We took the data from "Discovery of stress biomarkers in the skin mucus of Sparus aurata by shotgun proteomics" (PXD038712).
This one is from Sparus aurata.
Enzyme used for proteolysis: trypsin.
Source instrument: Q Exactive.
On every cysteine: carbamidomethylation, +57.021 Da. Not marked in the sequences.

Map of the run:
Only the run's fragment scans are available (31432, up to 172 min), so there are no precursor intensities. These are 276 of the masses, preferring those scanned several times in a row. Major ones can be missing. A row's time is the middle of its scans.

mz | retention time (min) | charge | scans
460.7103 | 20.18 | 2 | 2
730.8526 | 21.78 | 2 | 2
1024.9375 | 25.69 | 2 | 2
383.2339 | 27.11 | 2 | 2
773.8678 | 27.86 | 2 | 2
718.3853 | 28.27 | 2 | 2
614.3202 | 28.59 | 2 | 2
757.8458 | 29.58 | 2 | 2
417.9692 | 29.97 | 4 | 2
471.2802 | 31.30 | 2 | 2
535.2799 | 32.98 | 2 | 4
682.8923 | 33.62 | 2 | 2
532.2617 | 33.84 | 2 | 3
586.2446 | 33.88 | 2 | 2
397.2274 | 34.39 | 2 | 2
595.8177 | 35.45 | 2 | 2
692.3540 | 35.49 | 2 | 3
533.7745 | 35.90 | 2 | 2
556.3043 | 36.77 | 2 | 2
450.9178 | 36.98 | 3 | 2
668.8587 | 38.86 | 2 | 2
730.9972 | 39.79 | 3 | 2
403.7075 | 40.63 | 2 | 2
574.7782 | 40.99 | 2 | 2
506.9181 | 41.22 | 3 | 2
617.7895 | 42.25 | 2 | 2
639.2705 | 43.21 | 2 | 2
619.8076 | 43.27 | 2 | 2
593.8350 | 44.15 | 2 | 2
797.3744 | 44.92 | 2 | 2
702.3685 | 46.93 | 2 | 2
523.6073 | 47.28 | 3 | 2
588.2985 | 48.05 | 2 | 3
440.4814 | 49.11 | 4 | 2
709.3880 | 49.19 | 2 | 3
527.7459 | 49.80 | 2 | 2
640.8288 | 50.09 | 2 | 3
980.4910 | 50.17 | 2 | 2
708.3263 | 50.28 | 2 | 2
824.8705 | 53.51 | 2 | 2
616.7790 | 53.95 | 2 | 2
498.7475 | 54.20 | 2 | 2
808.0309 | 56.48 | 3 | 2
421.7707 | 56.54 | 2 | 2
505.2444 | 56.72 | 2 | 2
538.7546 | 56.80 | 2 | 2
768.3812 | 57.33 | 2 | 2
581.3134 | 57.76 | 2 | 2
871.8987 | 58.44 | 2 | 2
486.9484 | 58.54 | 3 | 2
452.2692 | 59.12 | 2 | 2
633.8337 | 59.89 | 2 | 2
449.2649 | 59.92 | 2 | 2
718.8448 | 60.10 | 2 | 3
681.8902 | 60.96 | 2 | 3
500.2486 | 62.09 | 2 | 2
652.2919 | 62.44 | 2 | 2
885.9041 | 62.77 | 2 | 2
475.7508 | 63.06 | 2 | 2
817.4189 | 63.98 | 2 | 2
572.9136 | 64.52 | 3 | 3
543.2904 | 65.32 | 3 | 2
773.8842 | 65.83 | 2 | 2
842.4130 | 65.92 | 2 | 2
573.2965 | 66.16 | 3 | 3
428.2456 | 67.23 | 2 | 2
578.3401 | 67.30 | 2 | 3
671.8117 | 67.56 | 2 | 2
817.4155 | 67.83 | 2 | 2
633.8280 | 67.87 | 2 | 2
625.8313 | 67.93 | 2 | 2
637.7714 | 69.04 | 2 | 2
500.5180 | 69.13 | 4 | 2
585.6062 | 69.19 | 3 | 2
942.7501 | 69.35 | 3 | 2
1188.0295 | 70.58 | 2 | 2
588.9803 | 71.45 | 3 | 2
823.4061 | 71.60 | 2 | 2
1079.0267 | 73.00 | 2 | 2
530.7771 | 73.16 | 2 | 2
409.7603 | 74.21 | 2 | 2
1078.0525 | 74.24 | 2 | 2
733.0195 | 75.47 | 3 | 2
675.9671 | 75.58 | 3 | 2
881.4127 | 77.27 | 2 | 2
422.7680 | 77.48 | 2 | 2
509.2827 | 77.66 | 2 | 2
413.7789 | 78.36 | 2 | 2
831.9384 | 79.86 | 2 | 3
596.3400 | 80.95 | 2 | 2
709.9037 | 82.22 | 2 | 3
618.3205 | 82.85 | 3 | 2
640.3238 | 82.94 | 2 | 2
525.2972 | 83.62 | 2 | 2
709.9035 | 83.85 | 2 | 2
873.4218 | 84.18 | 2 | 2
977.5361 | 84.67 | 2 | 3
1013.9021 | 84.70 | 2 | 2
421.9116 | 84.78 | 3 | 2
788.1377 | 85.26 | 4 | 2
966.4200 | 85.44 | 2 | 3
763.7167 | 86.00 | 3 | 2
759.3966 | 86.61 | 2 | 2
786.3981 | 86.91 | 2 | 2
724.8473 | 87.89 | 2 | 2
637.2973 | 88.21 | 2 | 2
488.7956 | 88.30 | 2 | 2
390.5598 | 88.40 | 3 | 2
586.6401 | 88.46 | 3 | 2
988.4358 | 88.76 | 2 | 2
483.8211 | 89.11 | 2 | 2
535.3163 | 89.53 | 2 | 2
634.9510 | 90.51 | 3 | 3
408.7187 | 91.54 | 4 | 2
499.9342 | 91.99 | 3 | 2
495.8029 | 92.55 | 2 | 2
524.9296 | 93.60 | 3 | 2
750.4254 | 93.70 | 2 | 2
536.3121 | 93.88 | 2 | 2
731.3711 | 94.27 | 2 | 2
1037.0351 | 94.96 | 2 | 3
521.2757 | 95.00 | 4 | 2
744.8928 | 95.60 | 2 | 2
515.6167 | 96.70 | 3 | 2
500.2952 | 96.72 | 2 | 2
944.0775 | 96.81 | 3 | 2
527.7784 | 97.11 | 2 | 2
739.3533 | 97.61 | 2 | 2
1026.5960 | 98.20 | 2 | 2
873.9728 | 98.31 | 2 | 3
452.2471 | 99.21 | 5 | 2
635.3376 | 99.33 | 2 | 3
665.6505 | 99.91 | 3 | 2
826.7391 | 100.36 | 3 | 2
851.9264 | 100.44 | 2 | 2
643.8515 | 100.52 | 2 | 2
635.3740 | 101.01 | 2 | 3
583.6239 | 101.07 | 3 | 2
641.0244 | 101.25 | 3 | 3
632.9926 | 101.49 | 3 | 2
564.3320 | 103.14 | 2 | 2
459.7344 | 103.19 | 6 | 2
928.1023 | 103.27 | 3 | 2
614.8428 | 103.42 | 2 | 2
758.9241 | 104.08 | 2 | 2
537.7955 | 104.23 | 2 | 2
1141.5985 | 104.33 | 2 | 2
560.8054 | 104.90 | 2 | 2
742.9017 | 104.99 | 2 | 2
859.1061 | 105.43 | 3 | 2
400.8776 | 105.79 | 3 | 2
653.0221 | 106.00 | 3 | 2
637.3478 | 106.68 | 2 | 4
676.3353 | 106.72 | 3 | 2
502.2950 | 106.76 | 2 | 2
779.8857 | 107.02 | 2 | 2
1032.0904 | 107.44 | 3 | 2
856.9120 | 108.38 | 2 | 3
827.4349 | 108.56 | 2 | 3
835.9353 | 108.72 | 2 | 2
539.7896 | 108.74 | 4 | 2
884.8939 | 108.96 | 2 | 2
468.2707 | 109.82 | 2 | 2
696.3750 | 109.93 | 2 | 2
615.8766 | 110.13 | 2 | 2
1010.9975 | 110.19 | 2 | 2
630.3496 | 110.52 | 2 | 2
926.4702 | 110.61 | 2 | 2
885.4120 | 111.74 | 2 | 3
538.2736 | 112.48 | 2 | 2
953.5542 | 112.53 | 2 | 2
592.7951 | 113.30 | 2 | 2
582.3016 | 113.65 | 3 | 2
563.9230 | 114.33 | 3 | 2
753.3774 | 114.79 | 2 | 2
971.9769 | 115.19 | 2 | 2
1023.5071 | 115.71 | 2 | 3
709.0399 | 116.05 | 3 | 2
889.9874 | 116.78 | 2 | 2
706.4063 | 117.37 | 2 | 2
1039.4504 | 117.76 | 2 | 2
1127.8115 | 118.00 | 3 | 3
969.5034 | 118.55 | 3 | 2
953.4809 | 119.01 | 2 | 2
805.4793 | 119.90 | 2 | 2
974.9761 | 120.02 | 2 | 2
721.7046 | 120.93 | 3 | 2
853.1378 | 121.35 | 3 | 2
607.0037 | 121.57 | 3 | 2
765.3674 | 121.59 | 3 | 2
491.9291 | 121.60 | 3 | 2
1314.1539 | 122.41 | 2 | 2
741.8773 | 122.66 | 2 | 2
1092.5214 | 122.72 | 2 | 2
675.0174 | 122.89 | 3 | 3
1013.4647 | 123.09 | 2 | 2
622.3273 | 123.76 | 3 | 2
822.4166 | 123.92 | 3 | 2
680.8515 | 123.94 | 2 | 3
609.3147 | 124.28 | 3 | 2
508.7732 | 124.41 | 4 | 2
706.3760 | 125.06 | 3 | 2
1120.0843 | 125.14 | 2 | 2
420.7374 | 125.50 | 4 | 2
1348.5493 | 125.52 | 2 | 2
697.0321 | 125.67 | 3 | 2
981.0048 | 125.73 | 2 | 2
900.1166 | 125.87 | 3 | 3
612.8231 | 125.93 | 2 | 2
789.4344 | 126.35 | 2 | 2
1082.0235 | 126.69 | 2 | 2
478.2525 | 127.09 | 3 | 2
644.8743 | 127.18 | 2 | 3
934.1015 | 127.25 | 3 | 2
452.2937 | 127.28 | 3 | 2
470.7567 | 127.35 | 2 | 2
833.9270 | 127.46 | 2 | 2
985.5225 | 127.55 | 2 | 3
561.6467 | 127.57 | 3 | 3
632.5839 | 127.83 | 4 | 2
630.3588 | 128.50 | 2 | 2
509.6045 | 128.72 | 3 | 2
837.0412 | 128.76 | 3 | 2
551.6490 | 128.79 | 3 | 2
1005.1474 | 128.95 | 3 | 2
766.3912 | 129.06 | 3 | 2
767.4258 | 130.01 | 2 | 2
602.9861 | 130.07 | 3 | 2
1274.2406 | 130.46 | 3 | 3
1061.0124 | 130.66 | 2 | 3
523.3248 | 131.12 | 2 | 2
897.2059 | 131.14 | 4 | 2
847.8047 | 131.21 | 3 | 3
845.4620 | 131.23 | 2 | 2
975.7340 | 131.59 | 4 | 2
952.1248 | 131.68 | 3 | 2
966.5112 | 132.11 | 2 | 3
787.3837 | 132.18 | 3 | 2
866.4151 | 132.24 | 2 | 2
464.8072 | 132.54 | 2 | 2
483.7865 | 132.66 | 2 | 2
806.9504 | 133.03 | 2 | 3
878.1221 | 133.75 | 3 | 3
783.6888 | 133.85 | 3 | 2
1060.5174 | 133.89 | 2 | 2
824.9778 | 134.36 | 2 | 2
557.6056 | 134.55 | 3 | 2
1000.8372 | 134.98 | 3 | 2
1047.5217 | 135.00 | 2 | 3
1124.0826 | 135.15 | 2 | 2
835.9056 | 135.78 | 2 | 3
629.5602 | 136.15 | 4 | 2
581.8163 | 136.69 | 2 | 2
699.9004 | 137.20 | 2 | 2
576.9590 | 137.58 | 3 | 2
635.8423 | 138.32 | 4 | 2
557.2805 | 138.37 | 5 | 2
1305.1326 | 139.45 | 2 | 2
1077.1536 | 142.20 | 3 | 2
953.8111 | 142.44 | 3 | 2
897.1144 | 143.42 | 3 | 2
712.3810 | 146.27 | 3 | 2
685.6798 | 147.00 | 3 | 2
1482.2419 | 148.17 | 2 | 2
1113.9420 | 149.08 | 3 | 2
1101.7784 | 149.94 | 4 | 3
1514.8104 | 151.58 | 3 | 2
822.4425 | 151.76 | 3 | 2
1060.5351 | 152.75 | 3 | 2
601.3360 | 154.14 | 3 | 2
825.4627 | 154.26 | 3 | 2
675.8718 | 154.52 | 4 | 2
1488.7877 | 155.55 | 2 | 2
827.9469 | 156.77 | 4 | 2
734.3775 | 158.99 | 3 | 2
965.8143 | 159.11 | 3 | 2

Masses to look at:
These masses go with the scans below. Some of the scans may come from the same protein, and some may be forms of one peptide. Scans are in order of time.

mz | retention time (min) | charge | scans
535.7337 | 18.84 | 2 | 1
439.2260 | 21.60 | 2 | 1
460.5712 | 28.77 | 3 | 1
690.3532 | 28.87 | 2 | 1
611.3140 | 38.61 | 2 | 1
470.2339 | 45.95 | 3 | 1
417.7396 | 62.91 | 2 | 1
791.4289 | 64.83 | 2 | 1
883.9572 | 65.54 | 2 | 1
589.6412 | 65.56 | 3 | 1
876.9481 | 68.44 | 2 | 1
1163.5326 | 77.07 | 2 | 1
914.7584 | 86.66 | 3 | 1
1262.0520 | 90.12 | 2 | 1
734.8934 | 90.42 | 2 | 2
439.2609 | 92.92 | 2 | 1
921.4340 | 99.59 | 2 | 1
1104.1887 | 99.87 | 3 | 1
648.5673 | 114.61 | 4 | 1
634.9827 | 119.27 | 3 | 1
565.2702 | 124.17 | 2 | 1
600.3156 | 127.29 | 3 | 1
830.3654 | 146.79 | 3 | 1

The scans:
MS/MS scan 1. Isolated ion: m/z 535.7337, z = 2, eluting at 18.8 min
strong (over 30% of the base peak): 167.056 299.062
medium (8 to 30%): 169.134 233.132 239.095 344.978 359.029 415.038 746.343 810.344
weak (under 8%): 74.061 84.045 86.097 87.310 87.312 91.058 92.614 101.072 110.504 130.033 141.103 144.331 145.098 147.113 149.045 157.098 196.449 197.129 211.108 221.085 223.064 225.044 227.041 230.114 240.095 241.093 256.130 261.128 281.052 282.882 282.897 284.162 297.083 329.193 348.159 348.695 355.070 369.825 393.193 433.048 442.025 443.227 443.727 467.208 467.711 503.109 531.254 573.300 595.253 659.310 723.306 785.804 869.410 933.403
Suggested sequence: M(+15.99)LSQSDM(+15.99)AR (prob. 0.99)
Assigned peaks:
84.045 → Imm-Q-NH3
86.097 → Imm-L/I
101.072 → Imm-Q
197.129 → b2-CH4SO
233.132 → a2
261.128 → b2
284.162 → b3-CH4SO
329.193 → y3-CH4SO
348.159 → b3
393.193 → y3
531.254 → y5-CH4SO
595.253 → y5
659.310 → y6-CH4SO
723.306 → y6
746.343 → y7-CH4SO
810.344 → y7

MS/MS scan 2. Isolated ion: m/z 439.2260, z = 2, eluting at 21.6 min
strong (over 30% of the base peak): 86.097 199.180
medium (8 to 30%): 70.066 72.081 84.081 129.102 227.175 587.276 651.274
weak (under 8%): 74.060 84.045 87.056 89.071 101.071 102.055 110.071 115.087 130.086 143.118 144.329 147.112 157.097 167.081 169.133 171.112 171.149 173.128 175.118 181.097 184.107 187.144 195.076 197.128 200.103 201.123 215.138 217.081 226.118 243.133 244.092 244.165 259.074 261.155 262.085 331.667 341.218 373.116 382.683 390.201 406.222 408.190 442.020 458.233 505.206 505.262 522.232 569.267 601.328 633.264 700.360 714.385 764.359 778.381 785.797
Suggested sequence: LLENM(+15.99)NK (prob. 0.99)
Assigned peaks:
84.045 → Imm-E-H2O
84.081 → Imm-K-NH3
86.097 → Imm-L/I
87.056 → Imm-N
102.055 → Imm-E
129.102 → y1-H2O
130.086 → y1-NH3
147.112 → y1
199.180 → a2
215.138 → LE-CO internal
227.175 → b2
243.133 → LE internal
244.092 → EN internal
261.155 → y2
262.085 → NM(+15.99) internal
382.683 → y6^2
408.190 → y3
458.233 → y4-CH4SO
505.206 → y4-NH3
522.232 → y4
587.276 → y5-CH4SO
633.264 → y5-H2O
651.274 → y5
700.360 → y6-CH4SO
764.359 → y6

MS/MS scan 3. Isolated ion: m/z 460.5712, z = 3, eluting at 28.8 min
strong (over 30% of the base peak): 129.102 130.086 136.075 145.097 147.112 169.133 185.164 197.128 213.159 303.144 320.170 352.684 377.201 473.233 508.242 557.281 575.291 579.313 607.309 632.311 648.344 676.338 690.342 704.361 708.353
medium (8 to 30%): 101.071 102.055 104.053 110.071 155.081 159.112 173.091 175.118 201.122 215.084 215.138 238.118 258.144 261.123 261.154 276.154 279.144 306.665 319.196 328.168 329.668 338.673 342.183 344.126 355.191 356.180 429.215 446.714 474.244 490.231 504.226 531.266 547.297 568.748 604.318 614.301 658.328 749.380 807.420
Suggested sequence: YRPGTTPVMTEK (prob. 0.99)
Assigned peaks:
102.055 → Imm-E
104.053 → Imm-M
129.102 → y1-H2O
130.086 → y1-NH3
136.075 → Imm-Y
147.112 → y1
155.081 → PG internal
169.133 → PV-CO internal
197.128 → PV internal
258.144 → y2-H2O
276.154 → y2
279.144 → b5-H2O^2
303.144 → b2-NH3
320.170 → b2
328.168 → PVM internal
329.668 → b6-H2O^2
338.673 → b6^2
352.684 → y6^2
377.201 → y3
429.215 → TPVM internal
473.233 → y9-H2O^2
474.244 → b4
490.231 → y4-H2O
508.242 → y4
547.297 → a5
557.281 → b5-H2O
575.291 → b5
607.309 → y5
648.344 → a6
658.328 → b6-H2O
676.338 → b6
704.361 → y6

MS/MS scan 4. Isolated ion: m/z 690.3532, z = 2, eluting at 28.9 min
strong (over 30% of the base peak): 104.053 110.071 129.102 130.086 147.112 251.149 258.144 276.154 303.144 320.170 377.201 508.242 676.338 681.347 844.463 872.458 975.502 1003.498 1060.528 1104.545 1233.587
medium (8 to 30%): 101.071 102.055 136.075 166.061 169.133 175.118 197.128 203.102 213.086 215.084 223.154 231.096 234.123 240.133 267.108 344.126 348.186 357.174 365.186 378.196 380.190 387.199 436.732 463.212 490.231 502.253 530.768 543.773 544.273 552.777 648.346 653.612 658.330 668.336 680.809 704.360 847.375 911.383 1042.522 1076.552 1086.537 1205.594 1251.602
Same neutral mass as scan 3, at another charge and at about the same time. The peaks in common include scan 3's b2, b6, y1, y2, y3, y4 and y6.
Suggested sequence: YRPGTTPVMTEK (prob. 0.99)
Assigned peaks:
102.055 → Imm-E
104.053 → Imm-M
129.102 → y1-H2O
130.086 → y1-NH3
136.075 → Imm-Y
147.112 → y1
169.133 → PV-CO internal
197.128 → PV internal
203.102 → TT internal
213.086 → TE-H2O internal
231.096 → TE internal
258.144 → y2-H2O
276.154 → y2
303.144 → b2-NH3
320.170 → b2
357.174 → PGTT internal
377.201 → y3
378.196 → b7-H2O^2
387.199 → b7^2
436.732 → b8^2
490.231 → y4-H2O
502.253 → b9^2
508.242 → y4
530.768 → y10^2
543.773 → b10-H2O^2
544.273 → b10-H2O^2 13C
552.777 → b10^2
648.346 → a6
658.330 → b6-H2O
676.338 → b6
681.347 → precursor-H2O^2
704.360 → y6
844.463 → a8
872.458 → b8
975.502 → a9
1003.498 → b9
1042.522 → y10-H2O
1060.528 → y10
1076.552 → a10
1086.537 → b10-H2O
1104.545 → b10
1205.594 → a11
1233.587 → b11

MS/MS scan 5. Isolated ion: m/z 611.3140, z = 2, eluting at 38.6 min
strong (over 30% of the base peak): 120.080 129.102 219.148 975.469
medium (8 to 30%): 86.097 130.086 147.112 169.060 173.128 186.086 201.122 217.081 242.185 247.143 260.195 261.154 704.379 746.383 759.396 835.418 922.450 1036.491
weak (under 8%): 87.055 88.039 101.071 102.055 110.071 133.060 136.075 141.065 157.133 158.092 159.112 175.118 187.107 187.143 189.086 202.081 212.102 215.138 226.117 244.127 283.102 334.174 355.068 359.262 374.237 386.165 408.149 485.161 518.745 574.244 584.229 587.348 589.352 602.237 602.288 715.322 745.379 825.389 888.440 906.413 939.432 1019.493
Suggested sequence: FVSEGDGGVIKN (prob. 0.90)
Assigned peaks:
86.097 → Imm-L/I
87.055 → Imm-N
88.039 → Imm-D
102.055 → Imm-E
120.080 → Imm-F
133.060 → y1
159.112 → VS-CO internal
187.107 → VS internal
189.086 → SE-CO internal
217.081 → SE internal
219.148 → a2
242.185 → IK internal
244.127 → y2-NH3
247.143 → b2
261.154 → y2
334.174 → b3
374.237 → y3
587.348 → y6
759.396 → y8
888.440 → y9
975.469 → y10

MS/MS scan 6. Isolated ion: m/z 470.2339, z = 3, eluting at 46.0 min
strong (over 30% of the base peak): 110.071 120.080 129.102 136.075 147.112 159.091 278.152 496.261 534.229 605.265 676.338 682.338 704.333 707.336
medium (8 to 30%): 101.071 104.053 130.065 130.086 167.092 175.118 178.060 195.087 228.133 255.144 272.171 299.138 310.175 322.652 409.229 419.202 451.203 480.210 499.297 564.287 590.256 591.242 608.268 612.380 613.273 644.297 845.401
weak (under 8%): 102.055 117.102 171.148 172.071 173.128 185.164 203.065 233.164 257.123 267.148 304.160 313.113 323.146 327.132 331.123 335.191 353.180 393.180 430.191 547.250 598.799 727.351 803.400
Suggested sequence: NGGMNRGKLSDMK picked at isotope +1 (prob. 0.85) / other (prob. 0.15)
Assigned peaks:
104.053 → Imm-M
129.102 → y1-H2O
130.086 → y1-NH3
147.112 → y1
172.071 → b2
278.152 → y2
393.180 → y3
480.210 → y4

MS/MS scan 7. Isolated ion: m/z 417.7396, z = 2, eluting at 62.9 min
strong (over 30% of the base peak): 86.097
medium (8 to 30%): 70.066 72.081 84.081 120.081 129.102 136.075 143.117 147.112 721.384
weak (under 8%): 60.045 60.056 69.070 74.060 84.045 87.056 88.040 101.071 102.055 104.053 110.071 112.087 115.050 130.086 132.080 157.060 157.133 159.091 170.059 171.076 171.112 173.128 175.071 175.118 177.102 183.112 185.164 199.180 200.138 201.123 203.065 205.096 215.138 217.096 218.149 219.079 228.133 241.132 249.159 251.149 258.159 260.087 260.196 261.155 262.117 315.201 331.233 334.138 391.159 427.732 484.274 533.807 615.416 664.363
Suggested sequence: LGGFELAK (prob. 0.99)
Assigned peaks:
84.045 → Imm-E-H2O
84.081 → Imm-K-NH3
86.097 → Imm-L/I
87.056 → GG-CO internal
102.055 → Imm-E
115.050 → GG internal
120.081 → Imm-F
129.102 → y1-H2O
130.086 → y1-NH3
143.117 → a2
147.112 → y1
171.112 → b2
177.102 → GF-CO internal
200.138 → a3
201.123 → y2-NH3
205.096 → GF internal
218.149 → y2
228.133 → b3
262.117 → GGF internal
331.233 → y3
334.138 → GFE internal
391.159 → GGFE internal
664.363 → y6
721.384 → y7

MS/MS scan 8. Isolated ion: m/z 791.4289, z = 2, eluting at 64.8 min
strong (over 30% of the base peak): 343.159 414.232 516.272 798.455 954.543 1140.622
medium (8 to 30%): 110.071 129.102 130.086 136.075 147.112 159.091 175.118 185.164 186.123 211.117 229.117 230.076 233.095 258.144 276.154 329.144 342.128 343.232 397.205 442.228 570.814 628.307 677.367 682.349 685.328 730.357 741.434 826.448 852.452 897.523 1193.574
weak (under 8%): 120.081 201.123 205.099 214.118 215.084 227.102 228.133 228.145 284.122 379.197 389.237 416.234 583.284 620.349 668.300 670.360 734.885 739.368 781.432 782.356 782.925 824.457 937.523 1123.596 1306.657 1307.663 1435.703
Suggested sequence: LDNVWGVGGGQRPVK (prob. 0.99)
Assigned peaks:
129.102 → y1-H2O
130.086 → y1-NH3
147.112 → y1
159.091 → Imm-W
186.123 → NV-CO internal
201.123 → a2
214.118 → NV internal
229.117 → b2
230.076 → DN internal
329.144 → DNV internal
343.159 → b3
343.232 → y3
414.232 → a4
442.228 → b4
570.814 → y11^2
620.349 → y12^2
628.307 → b5
668.300 → b6-NH3
677.367 → y13^2
685.328 → b6
734.885 → y14^2
741.434 → y7
781.432 → y8-NH3
798.455 → y8
897.523 → y9
937.523 → y10-NH3
954.543 → y10
1123.596 → y11-NH3
1140.622 → y11

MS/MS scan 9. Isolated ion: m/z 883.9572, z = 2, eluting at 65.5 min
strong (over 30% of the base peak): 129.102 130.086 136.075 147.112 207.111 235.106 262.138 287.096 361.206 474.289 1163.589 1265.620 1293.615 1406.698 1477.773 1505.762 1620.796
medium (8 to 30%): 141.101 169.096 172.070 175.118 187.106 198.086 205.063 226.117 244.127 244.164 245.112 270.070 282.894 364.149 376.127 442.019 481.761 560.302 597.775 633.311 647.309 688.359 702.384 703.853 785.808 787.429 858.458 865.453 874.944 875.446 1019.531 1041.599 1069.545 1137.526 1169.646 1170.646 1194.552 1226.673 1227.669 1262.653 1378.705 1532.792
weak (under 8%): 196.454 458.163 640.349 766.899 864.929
Suggested sequence: AYESFQRPSAGVLVDK (prob. 0.99)
Assigned peaks:
129.102 → y1-H2O
130.086 → y1-NH3
136.075 → Imm-Y
147.112 → y1
207.111 → a2
235.106 → b2
244.127 → y2-H2O
245.112 → y2-NH3
262.138 → y2
361.206 → y3
364.149 → b3
474.289 → y4
597.775 → b11^2
647.309 → b12^2
702.384 → y13^2
703.853 → b13^2
766.899 → y14^2
874.944 → precursor-H2O^2
875.446 → precursor-NH3^2
1041.599 → y10
1137.526 → b10
1169.646 → y11
1170.646 → y11 13C
1194.552 → b11
1265.620 → a12
1293.615 → b12
1378.705 → a13
1406.698 → b13
1477.773 → a14
1505.762 → b14
1532.792 → y14
1620.796 → b15
Apparently also in the isolation window: M(+15.99)GGNYGPTIAVQNEAVK (2+, m/z 882.93): b2 205.063, b4 376.127, y5 560.302, y6 688.359, y7 787.429, y8 858.458, y12 1226.673

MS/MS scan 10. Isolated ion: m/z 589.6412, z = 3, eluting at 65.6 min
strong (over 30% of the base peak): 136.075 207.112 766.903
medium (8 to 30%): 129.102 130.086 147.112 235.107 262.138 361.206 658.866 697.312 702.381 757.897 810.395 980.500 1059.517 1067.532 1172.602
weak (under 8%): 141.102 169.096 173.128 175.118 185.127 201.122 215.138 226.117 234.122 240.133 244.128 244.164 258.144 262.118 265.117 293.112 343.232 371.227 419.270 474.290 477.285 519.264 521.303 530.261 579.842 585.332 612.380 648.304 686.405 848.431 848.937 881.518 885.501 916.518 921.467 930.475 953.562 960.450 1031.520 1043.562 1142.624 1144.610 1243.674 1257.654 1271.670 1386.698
Same neutral mass as scan 9, at another charge and at about the same time. Shared peaks include scan 9's b2, y1, y2, y3, y4, y13^2 and y14^2.
Suggested sequence: AYESFQRPSAGVLVDK (prob. 0.99)
Assigned peaks:
129.102 → y1-H2O
130.086 → y1-NH3
136.075 → Imm-Y
147.112 → y1
207.112 → a2
235.107 → b2
244.128 → y2-H2O
262.138 → y2
265.117 → YE-CO internal
293.112 → YE internal
361.206 → y3
474.290 → y4
519.264 → SFQR internal
521.303 → y10^2
585.332 → y11^2
658.866 → y12^2
702.381 → y13^2
757.897 → y14-H2O^2
766.903 → y14^2
848.431 → y15^2
848.937 → y15^2 13C
885.501 → y9

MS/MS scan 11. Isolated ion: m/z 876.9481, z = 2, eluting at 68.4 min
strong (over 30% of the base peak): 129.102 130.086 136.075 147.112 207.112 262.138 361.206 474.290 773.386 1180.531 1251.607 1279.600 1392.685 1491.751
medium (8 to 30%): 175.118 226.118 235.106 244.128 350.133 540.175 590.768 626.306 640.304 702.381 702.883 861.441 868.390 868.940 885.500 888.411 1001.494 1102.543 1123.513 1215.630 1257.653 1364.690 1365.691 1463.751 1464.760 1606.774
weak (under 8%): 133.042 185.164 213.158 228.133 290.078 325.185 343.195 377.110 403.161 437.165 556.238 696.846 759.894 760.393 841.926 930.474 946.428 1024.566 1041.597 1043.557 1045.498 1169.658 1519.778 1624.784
Suggested sequence: AYDSFQRPSAGVLVDK (prob. 0.99)
Assigned peaks:
129.102 → y1-H2O
130.086 → y1-NH3
136.075 → Imm-Y
147.112 → y1
185.164 → VL-CO internal
207.112 → a2
213.158 → VL internal
228.133 → AGV internal
235.106 → b2
244.128 → y2-H2O
262.138 → y2
343.195 → y3-H2O
350.133 → b3
361.206 → y3
437.165 → b4
474.290 → y4
590.768 → b11^2
640.304 → b12^2
696.846 → b13^2
702.381 → y13^2
702.883 → y13^2 13C
759.894 → y14^2
760.393 → y14^2 13C
868.390 → b7
885.500 → y9
1024.566 → y10-NH3
1041.597 → y10
1123.513 → b10
1169.658 → y11
1180.531 → b11
1251.607 → a12
1279.600 → b12
1364.690 → a13
1365.691 → a13 13C
1392.685 → b13
1463.751 → a14
1464.760 → a14 13C
1491.751 → b14
1606.774 → b15

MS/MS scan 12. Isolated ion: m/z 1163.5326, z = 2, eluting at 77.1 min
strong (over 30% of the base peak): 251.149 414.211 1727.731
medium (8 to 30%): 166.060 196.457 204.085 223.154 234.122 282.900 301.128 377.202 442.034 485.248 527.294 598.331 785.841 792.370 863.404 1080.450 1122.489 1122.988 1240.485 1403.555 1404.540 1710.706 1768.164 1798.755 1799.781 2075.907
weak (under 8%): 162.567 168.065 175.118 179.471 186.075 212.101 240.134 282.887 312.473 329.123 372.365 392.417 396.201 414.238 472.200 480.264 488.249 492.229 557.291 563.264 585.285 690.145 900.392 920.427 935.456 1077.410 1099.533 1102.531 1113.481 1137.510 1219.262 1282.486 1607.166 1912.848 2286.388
Suggested sequence: IHYIAPNIYCCGAGTAADTEK picked at isotope +1 (prob. 0.90)
Assigned peaks:
212.101 → PN internal
223.154 → a2
251.149 → b2
301.128 → HY internal
377.202 → y3
396.201 → b3-H2O
414.211 → b3
485.248 → HYIA internal
488.249 → PNIY internal
492.229 → y4
527.294 → b4
563.264 → y5
598.331 → b5
792.370 → y8
863.404 → y9
920.427 → y10
1080.450 → y11
1240.485 → y12
1403.555 → y13
1710.706 → y16-NH3
1727.731 → y16
1798.755 → y17

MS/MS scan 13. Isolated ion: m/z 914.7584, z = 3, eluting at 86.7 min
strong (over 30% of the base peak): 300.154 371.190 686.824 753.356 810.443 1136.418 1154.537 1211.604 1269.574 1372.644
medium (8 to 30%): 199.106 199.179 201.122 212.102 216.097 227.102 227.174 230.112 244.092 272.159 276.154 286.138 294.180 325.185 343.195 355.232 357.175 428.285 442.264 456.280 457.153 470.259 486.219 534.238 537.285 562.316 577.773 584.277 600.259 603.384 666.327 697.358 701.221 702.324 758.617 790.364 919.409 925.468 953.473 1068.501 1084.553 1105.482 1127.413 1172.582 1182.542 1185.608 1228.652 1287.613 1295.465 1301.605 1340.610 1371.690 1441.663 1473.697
Suggested sequence: RPSQDLLDNDFTASNDSLSESTTTK (prob. 0.99)
Assigned peaks:
357.175 → QDL internal
470.259 → QDLL internal
537.285 → y5
577.773 → b10^2
584.277 → b5
666.327 → y6
697.358 → b6
753.356 → y7
810.443 → b7
925.468 → b8
953.473 → y9
1068.501 → y10
1154.537 → b10
1182.542 → y11
1269.574 → y12
1301.605 → b11
1340.610 → y13
1441.663 → y14
1473.697 → b13
Apparently also in the isolation window: ILQTPGLWESENQGQK (2+, m/z 914.46): b2 227.174, b3 355.232, b4 456.280, y7 790.364, y8 919.409, y9 1105.482, y12 1372.644

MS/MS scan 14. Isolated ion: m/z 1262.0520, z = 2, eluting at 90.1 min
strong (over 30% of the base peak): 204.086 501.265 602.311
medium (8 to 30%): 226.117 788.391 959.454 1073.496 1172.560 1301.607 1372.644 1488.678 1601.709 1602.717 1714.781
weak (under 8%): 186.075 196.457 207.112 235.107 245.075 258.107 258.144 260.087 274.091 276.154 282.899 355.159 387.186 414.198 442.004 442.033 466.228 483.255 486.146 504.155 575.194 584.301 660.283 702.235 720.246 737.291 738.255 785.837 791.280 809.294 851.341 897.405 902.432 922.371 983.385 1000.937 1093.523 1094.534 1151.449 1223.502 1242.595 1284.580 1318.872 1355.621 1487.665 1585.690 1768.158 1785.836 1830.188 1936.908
Suggested sequence: AYSGDEDALNDAEVNGNWTPQEK (prob. 0.99)
Assigned peaks:
207.112 → a2
226.117 → PQ internal
235.107 → b2
245.075 → DE internal
258.107 → QE internal
258.144 → y2-H2O
260.087 → SGD internal
276.154 → y2
355.159 → PQE internal
387.186 → y3-NH3
414.198 → DALN internal
483.255 → y4-H2O
501.265 → y4
584.301 → y5-H2O
602.311 → y5
720.246 → b7-H2O
738.255 → b7
788.391 → y6
791.280 → b8-H2O
809.294 → b8
902.432 → y7
922.371 → b9
959.454 → y8
1073.496 → y9
1151.449 → b11
1172.560 → y10
1284.580 → y11-NH3
1301.607 → y11
1355.621 → y12-NH3
1372.644 → y12
1487.665 → y13
1488.678 → y13 13C
1601.709 → y14
1602.717 → y14 13C
1714.781 → y15
1785.836 → y16

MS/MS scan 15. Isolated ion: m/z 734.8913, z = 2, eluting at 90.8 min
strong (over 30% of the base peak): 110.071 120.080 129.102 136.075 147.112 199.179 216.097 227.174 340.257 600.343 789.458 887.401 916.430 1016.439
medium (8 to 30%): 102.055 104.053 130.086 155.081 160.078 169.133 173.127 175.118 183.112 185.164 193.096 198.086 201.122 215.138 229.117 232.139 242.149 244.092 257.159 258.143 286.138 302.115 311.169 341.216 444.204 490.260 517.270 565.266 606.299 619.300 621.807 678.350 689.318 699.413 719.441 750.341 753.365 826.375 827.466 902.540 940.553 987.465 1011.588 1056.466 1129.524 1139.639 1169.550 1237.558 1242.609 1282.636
Suggested sequence: ILLIEHMESQQK (prob. 0.90)
Assigned peaks:
102.055 → Imm-E
104.053 → Imm-M
110.071 → Imm-H
129.102 → y1-H2O
130.086 → y1-NH3
147.112 → y1
199.179 → a2
227.174 → b2
257.159 → y2-H2O
258.143 → y2-NH3
340.257 → b3
444.204 → y7^2
490.260 → y4
565.266 → y9^2
619.300 → y5
621.807 → y10^2
678.350 → y11^2
719.441 → b6
750.341 → y6
887.401 → y7
1016.439 → y8
1129.524 → y9
1242.609 → y10

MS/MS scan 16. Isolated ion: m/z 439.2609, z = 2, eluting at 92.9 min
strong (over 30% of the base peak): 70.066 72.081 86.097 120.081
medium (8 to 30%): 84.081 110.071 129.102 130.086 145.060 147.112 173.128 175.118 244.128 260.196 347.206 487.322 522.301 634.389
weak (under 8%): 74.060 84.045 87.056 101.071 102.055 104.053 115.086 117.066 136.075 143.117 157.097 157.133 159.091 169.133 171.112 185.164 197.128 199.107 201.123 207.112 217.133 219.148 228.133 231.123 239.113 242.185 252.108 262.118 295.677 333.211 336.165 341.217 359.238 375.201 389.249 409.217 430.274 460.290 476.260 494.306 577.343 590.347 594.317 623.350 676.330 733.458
Suggested sequence: SGVFGGILK (prob. 0.99)
Assigned peaks:
72.081 → Imm-V
84.081 → Imm-K-NH3
86.097 → Imm-L/I
117.066 → a2
120.081 → Imm-F
129.102 → y1-H2O
130.086 → y1-NH3
143.117 → GI-CO internal
145.060 → b2
147.112 → y1
157.097 → GV internal
171.112 → GI internal
228.133 → GGI internal
242.185 → y2-H2O
244.128 → b3
260.196 → y2
262.118 → FGG internal
341.217 → GGIL internal
375.201 → FGGI internal
487.322 → y5
634.389 → y6
733.458 → y7

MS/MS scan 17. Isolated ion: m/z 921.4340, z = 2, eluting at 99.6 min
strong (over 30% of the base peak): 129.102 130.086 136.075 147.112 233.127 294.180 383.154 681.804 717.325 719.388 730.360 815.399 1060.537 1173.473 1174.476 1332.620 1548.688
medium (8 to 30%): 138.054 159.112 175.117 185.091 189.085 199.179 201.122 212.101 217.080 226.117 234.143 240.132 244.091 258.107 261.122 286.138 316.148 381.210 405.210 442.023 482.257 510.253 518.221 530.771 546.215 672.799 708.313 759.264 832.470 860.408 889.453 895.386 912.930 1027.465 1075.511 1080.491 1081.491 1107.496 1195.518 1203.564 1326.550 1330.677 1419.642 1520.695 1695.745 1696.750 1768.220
Suggested sequence: (-17.03)-QGVDYIRPYQESEFK (prob. 0.90)
Assigned peaks:
129.102 → y1-H2O
130.086 → y1-NH3
136.075 → Imm-Y
147.112 → y1
240.132 → a3
294.180 → y2
383.154 → b4
405.210 → y3-H2O
510.253 → y4
518.221 → a5
546.215 → b5
730.360 → y11^2
815.399 → b7
1027.465 → y8
1075.511 → b9
1203.564 → b10
1332.620 → b11
1419.642 → b12
1520.695 → a13
1548.688 → b13
1695.745 → b14
1696.750 → b14 13C

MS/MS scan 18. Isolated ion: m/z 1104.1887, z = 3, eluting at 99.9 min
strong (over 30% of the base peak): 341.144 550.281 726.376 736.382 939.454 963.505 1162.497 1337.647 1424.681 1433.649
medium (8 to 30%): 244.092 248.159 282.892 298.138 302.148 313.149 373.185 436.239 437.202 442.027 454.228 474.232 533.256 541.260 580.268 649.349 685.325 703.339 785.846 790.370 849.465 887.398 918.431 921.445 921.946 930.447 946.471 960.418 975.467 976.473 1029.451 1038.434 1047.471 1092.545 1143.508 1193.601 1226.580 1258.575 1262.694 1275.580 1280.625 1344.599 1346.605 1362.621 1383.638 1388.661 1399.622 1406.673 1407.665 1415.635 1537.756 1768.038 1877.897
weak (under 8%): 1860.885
Suggested sequence: PFGATTQSQEDLSAPNELSGSTENLSVNSTTK (prob. 0.99)
Assigned peaks:
244.092 → NE internal
248.159 → y2
302.148 → b3
341.144 → PNE internal
373.185 → b4
436.239 → y4
454.228 → PNEL internal
474.232 → b5
533.256 → y5-NH3
541.260 → PNELS internal
550.281 → y5
649.349 → y6
685.325 → b7-H2O
703.339 → b7
736.382 → y7
790.370 → b8
849.465 → y8
918.431 → b9
930.447 → y18-H2O^2
939.454 → y18^2
946.471 → y9-NH3
963.505 → y9
1029.451 → b10-H2O
1047.471 → b10
1092.545 → y10
1162.497 → b11
1193.601 → y11
1275.580 → b12
1280.625 → y12
1337.647 → y13
1344.599 → b13-H2O
1362.621 → b13
1406.673 → y14-H2O
1407.665 → y14-NH3
1415.635 → b14-H2O
1424.681 → y14
1433.649 → b14
1537.756 → y15
1860.885 → y18-NH3
1877.897 → y18

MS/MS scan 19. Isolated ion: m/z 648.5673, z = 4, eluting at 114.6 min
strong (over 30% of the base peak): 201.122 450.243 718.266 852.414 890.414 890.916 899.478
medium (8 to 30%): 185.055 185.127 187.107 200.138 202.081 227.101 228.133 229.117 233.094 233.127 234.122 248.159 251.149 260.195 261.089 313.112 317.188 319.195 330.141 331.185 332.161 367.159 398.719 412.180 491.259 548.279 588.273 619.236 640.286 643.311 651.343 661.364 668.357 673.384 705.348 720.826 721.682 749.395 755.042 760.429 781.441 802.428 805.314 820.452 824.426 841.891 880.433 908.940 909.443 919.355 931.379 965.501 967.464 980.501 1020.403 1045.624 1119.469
Suggested sequence: SNQVAFQHFQELDEHISYVATK (prob. 0.90)
Assigned peaks:
185.055 → b2-NH3
201.122 → y4-NH3^2
202.081 → b2
248.159 → y2
313.112 → b3-NH3
319.195 → y3
330.141 → b3
412.180 → b4-NH3
668.357 → y6
721.682 → y18^3
781.441 → y7
908.940 → y15^2
909.443 → y15^2 13C
Apparently also in the isolation window: MEGADVDVNLPEANIDIK (3+, m/z 648.32): y2 260.195, b2 261.089, y6 673.384, b7 718.266, y7 802.428, y8 899.478, b9 931.379

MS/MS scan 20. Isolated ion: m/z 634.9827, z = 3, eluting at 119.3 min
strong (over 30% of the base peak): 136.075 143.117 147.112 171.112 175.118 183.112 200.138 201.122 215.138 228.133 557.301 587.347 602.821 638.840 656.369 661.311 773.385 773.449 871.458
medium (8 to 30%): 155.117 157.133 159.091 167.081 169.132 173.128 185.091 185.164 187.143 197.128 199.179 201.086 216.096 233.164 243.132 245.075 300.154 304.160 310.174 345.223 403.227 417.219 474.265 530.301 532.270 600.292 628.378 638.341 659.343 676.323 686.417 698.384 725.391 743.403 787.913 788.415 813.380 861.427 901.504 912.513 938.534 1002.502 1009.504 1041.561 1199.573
Suggested sequence: VAELYQSWLHSVGEER (prob. 0.90) / NLDEFLGNQVNELQNR (prob. 0.05)
Another sequence also explains some of the peaks.
Assigned peaks for the leading candidate:
136.075 → Imm-Y
143.117 → a2
159.091 → Imm-W
171.112 → b2
175.118 → y1
300.154 → b3
304.160 → y2
600.292 → y10^2
676.323 → y6
773.385 → b7-H2O
813.380 → y7
1199.573 → y10
Apparently also in the isolation window: RIESAVSQMQSVIELGR (3+, m/z 635.01): y3 345.223, y4 474.265, b5 557.301, y5 587.347, b6 656.369, y6 686.417, b7 743.403, y7 773.449, b8 871.458, y8 901.504, b9 1002.502

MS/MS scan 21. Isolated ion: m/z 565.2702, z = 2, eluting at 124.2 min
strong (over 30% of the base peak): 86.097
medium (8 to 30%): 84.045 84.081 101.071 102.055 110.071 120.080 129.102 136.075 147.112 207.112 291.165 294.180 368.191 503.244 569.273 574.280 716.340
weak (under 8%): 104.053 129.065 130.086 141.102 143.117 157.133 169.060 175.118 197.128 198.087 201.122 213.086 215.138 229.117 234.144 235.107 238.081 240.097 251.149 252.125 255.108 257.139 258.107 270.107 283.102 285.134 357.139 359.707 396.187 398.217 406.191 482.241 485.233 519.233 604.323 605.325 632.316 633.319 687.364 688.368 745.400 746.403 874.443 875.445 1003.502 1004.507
Suggested sequence: EGGGIFSGMFK (prob. 0.99)
Assigned peaks:
84.045 → Imm-E-H2O
84.081 → Imm-K-NH3
86.097 → Imm-L/I
102.055 → a1
104.053 → Imm-M
120.080 → Imm-F
129.102 → y1-H2O
130.086 → y1-NH3
147.112 → y1
169.060 → b2-H2O
283.102 → b4-H2O
294.180 → y2
396.187 → b5-H2O
482.241 → y4
569.273 → y5
716.340 → y6

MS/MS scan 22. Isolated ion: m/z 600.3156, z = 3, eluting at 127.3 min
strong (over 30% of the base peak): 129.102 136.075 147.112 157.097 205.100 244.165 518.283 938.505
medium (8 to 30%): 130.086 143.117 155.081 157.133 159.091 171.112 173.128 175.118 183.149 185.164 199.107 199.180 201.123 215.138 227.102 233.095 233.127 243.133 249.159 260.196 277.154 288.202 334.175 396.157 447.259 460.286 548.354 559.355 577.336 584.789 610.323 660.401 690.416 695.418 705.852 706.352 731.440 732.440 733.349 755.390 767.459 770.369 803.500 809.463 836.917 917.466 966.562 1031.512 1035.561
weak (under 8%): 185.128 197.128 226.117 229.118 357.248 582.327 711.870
Suggested sequence: RLLEEFENHIEELK (prob. 0.90)
Assigned peaks:
129.102 → y1-H2O
130.086 → y1-NH3
147.112 → y1
260.196 → y2
518.283 → y4
584.789 → b9^2
705.852 → b11^2
706.352 → b11^2 13C
770.369 → b12^2
917.466 → b7
1031.512 → b8
Apparently also in the isolation window: YPENFFLLR (2+, m/z 599.81): y1 175.118, y2 288.202, y4 548.354, y5 695.418, y6 809.463, y7 938.505, y8 1035.561

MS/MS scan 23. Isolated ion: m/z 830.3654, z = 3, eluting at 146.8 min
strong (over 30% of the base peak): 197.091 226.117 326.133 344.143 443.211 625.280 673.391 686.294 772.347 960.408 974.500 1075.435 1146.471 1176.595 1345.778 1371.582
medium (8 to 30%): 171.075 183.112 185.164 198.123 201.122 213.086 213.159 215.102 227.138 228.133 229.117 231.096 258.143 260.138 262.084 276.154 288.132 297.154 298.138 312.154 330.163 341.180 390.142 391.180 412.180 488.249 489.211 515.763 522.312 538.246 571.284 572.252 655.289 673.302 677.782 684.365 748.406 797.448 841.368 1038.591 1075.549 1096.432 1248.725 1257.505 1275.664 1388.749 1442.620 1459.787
Suggested sequence: (+42.01)-ATEVETWSTAPQADGMFSFDEK (prob. 0.99)
Assigned peaks:
197.091 → b2-H2O
198.123 → PQ-CO internal
201.122 → EV-CO internal
213.086 → TE-H2O internal
215.102 → b2
226.117 → PQ internal
229.117 → EV internal
231.096 → TE internal
258.143 → y2-H2O
260.138 → TW-CO internal
276.154 → y2
288.132 → TW internal
297.154 → APQ internal
312.154 → TEV-H2O internal
326.133 → b3-H2O
330.163 → TEV internal
344.143 → b3
391.180 → y3
412.180 → PQAD internal
443.211 → b4
538.246 → y4
572.252 → b5
625.280 → y5
655.289 → b6-H2O
673.302 → b6
677.782 → y12-NH3^2
686.294 → y12^2
772.347 → y6
841.368 → b7-H2O
960.408 → y8
1075.435 → y9
1146.471 → y10
1257.505 → y11-NH3
1371.582 → y12
1442.620 → y13
Apparently also in the isolation window: TCQVIESLVALVTTPEPEHPLR (3+, m/z 830.44): b2 262.084, b3 390.142, b4 489.211, y4 522.312, y6 748.406, y8 974.500, y9 1075.549, y10 1176.595, y11 1275.664, y12 1388.749, y13 1459.787

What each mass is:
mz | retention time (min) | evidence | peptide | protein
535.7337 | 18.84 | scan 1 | M(+15.99)LSQSDM(+15.99)AR | pdcd4a
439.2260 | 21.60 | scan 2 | LLENM(+15.99)NK | MLKL
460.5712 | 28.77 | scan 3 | YRPGTTPVMTEK | Proteasome subunit beta (A0A671XE49)
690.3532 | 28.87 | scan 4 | YRPGTTPVMTEK | Proteasome subunit beta (A0A671XE49)
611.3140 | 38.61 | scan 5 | FVSEGDGGVIKN | pdcd4a
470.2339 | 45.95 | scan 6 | NGGMNRGKLSDMK picked at isotope +1 | -
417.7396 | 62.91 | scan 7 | LGGFELAK | MLKL
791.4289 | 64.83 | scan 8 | LDNVWGVGGGQRPVK | pdcd4a
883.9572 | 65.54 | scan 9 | AYESFQRPSAGVLVDK | a variant or close relative of MLKL
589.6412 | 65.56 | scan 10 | AYESFQRPSAGVLVDK | a variant or close relative of MLKL
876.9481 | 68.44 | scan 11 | AYDSFQRPSAGVLVDK | a variant or close relative of MLKL
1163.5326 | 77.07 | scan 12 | IHYIAPNIYCCGAGTAADTEK picked at isotope +1 | Proteasome subunit beta (A0A671XE49)
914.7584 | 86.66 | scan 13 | RPSQDLLDNDFTASNDSLSESTTTK | apol1
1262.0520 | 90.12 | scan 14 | AYSGDEDALNDAEVNGNWTPQEK | pdcd4a
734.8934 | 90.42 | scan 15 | ILLIEHMESQQK | MLKL
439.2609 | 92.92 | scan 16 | SGVFGGILK | apol1
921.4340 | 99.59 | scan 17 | (-17.03)-QGVDYIRPYQESEFK | Proteasome subunit beta (A0A671XE49)
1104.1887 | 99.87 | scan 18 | PFGATTQSQEDLSAPNELSGSTENLSVNSTTK | apol1
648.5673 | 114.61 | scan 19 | SNQVAFQHFQELDEHISYVATK | EXOC5
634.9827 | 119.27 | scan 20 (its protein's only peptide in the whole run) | VAELYQSWLHSVGEER | CIAO3 (rests on one peptide)
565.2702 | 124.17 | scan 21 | EGGGIFSGMFK | apol1
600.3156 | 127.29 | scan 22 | RLLEEFENHIEELK | EXOC5
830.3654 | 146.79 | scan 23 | (+42.01)-ATEVETWSTAPQADGMFSFDEK | pdcd4a

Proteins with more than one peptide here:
- Scans 1, 5, 8, 14 and 23: 5 peptides of Programmed cell death protein 4 (pdcd4a, A0A671X7B3). These scans cover residues 2-23, 30-52, 232-240, 313-327 and 457-468 of its 468 residues.
- Scans 2, 7, 9, 10, 11 and 15: 5 peptides of Mixed lineage kinase domain like pseudokinase (MLKL, A0A671U353) or of its close relatives.
- Scans 3, 4, 12 and 17: 3 peptides of Proteasome subunit beta (LOC115579010, A0A671XE49). These scans cover residues 75-95, 222-236 and 245-256 of its 275 residues.
- Scans 13, 16, 18 and 21: 4 peptides of Uncharacterized LOC115573344 (apol1, A0A671WG68). These scans cover residues 118-126, 136-160 and 221-263 of its 1056 residues.
- Scans 19 and 22: 2 peptides of Exocyst complex component 5 (EXOC5, A0A671UQN4). These scans cover residues 41-54 and 88-109 of its 710 residues.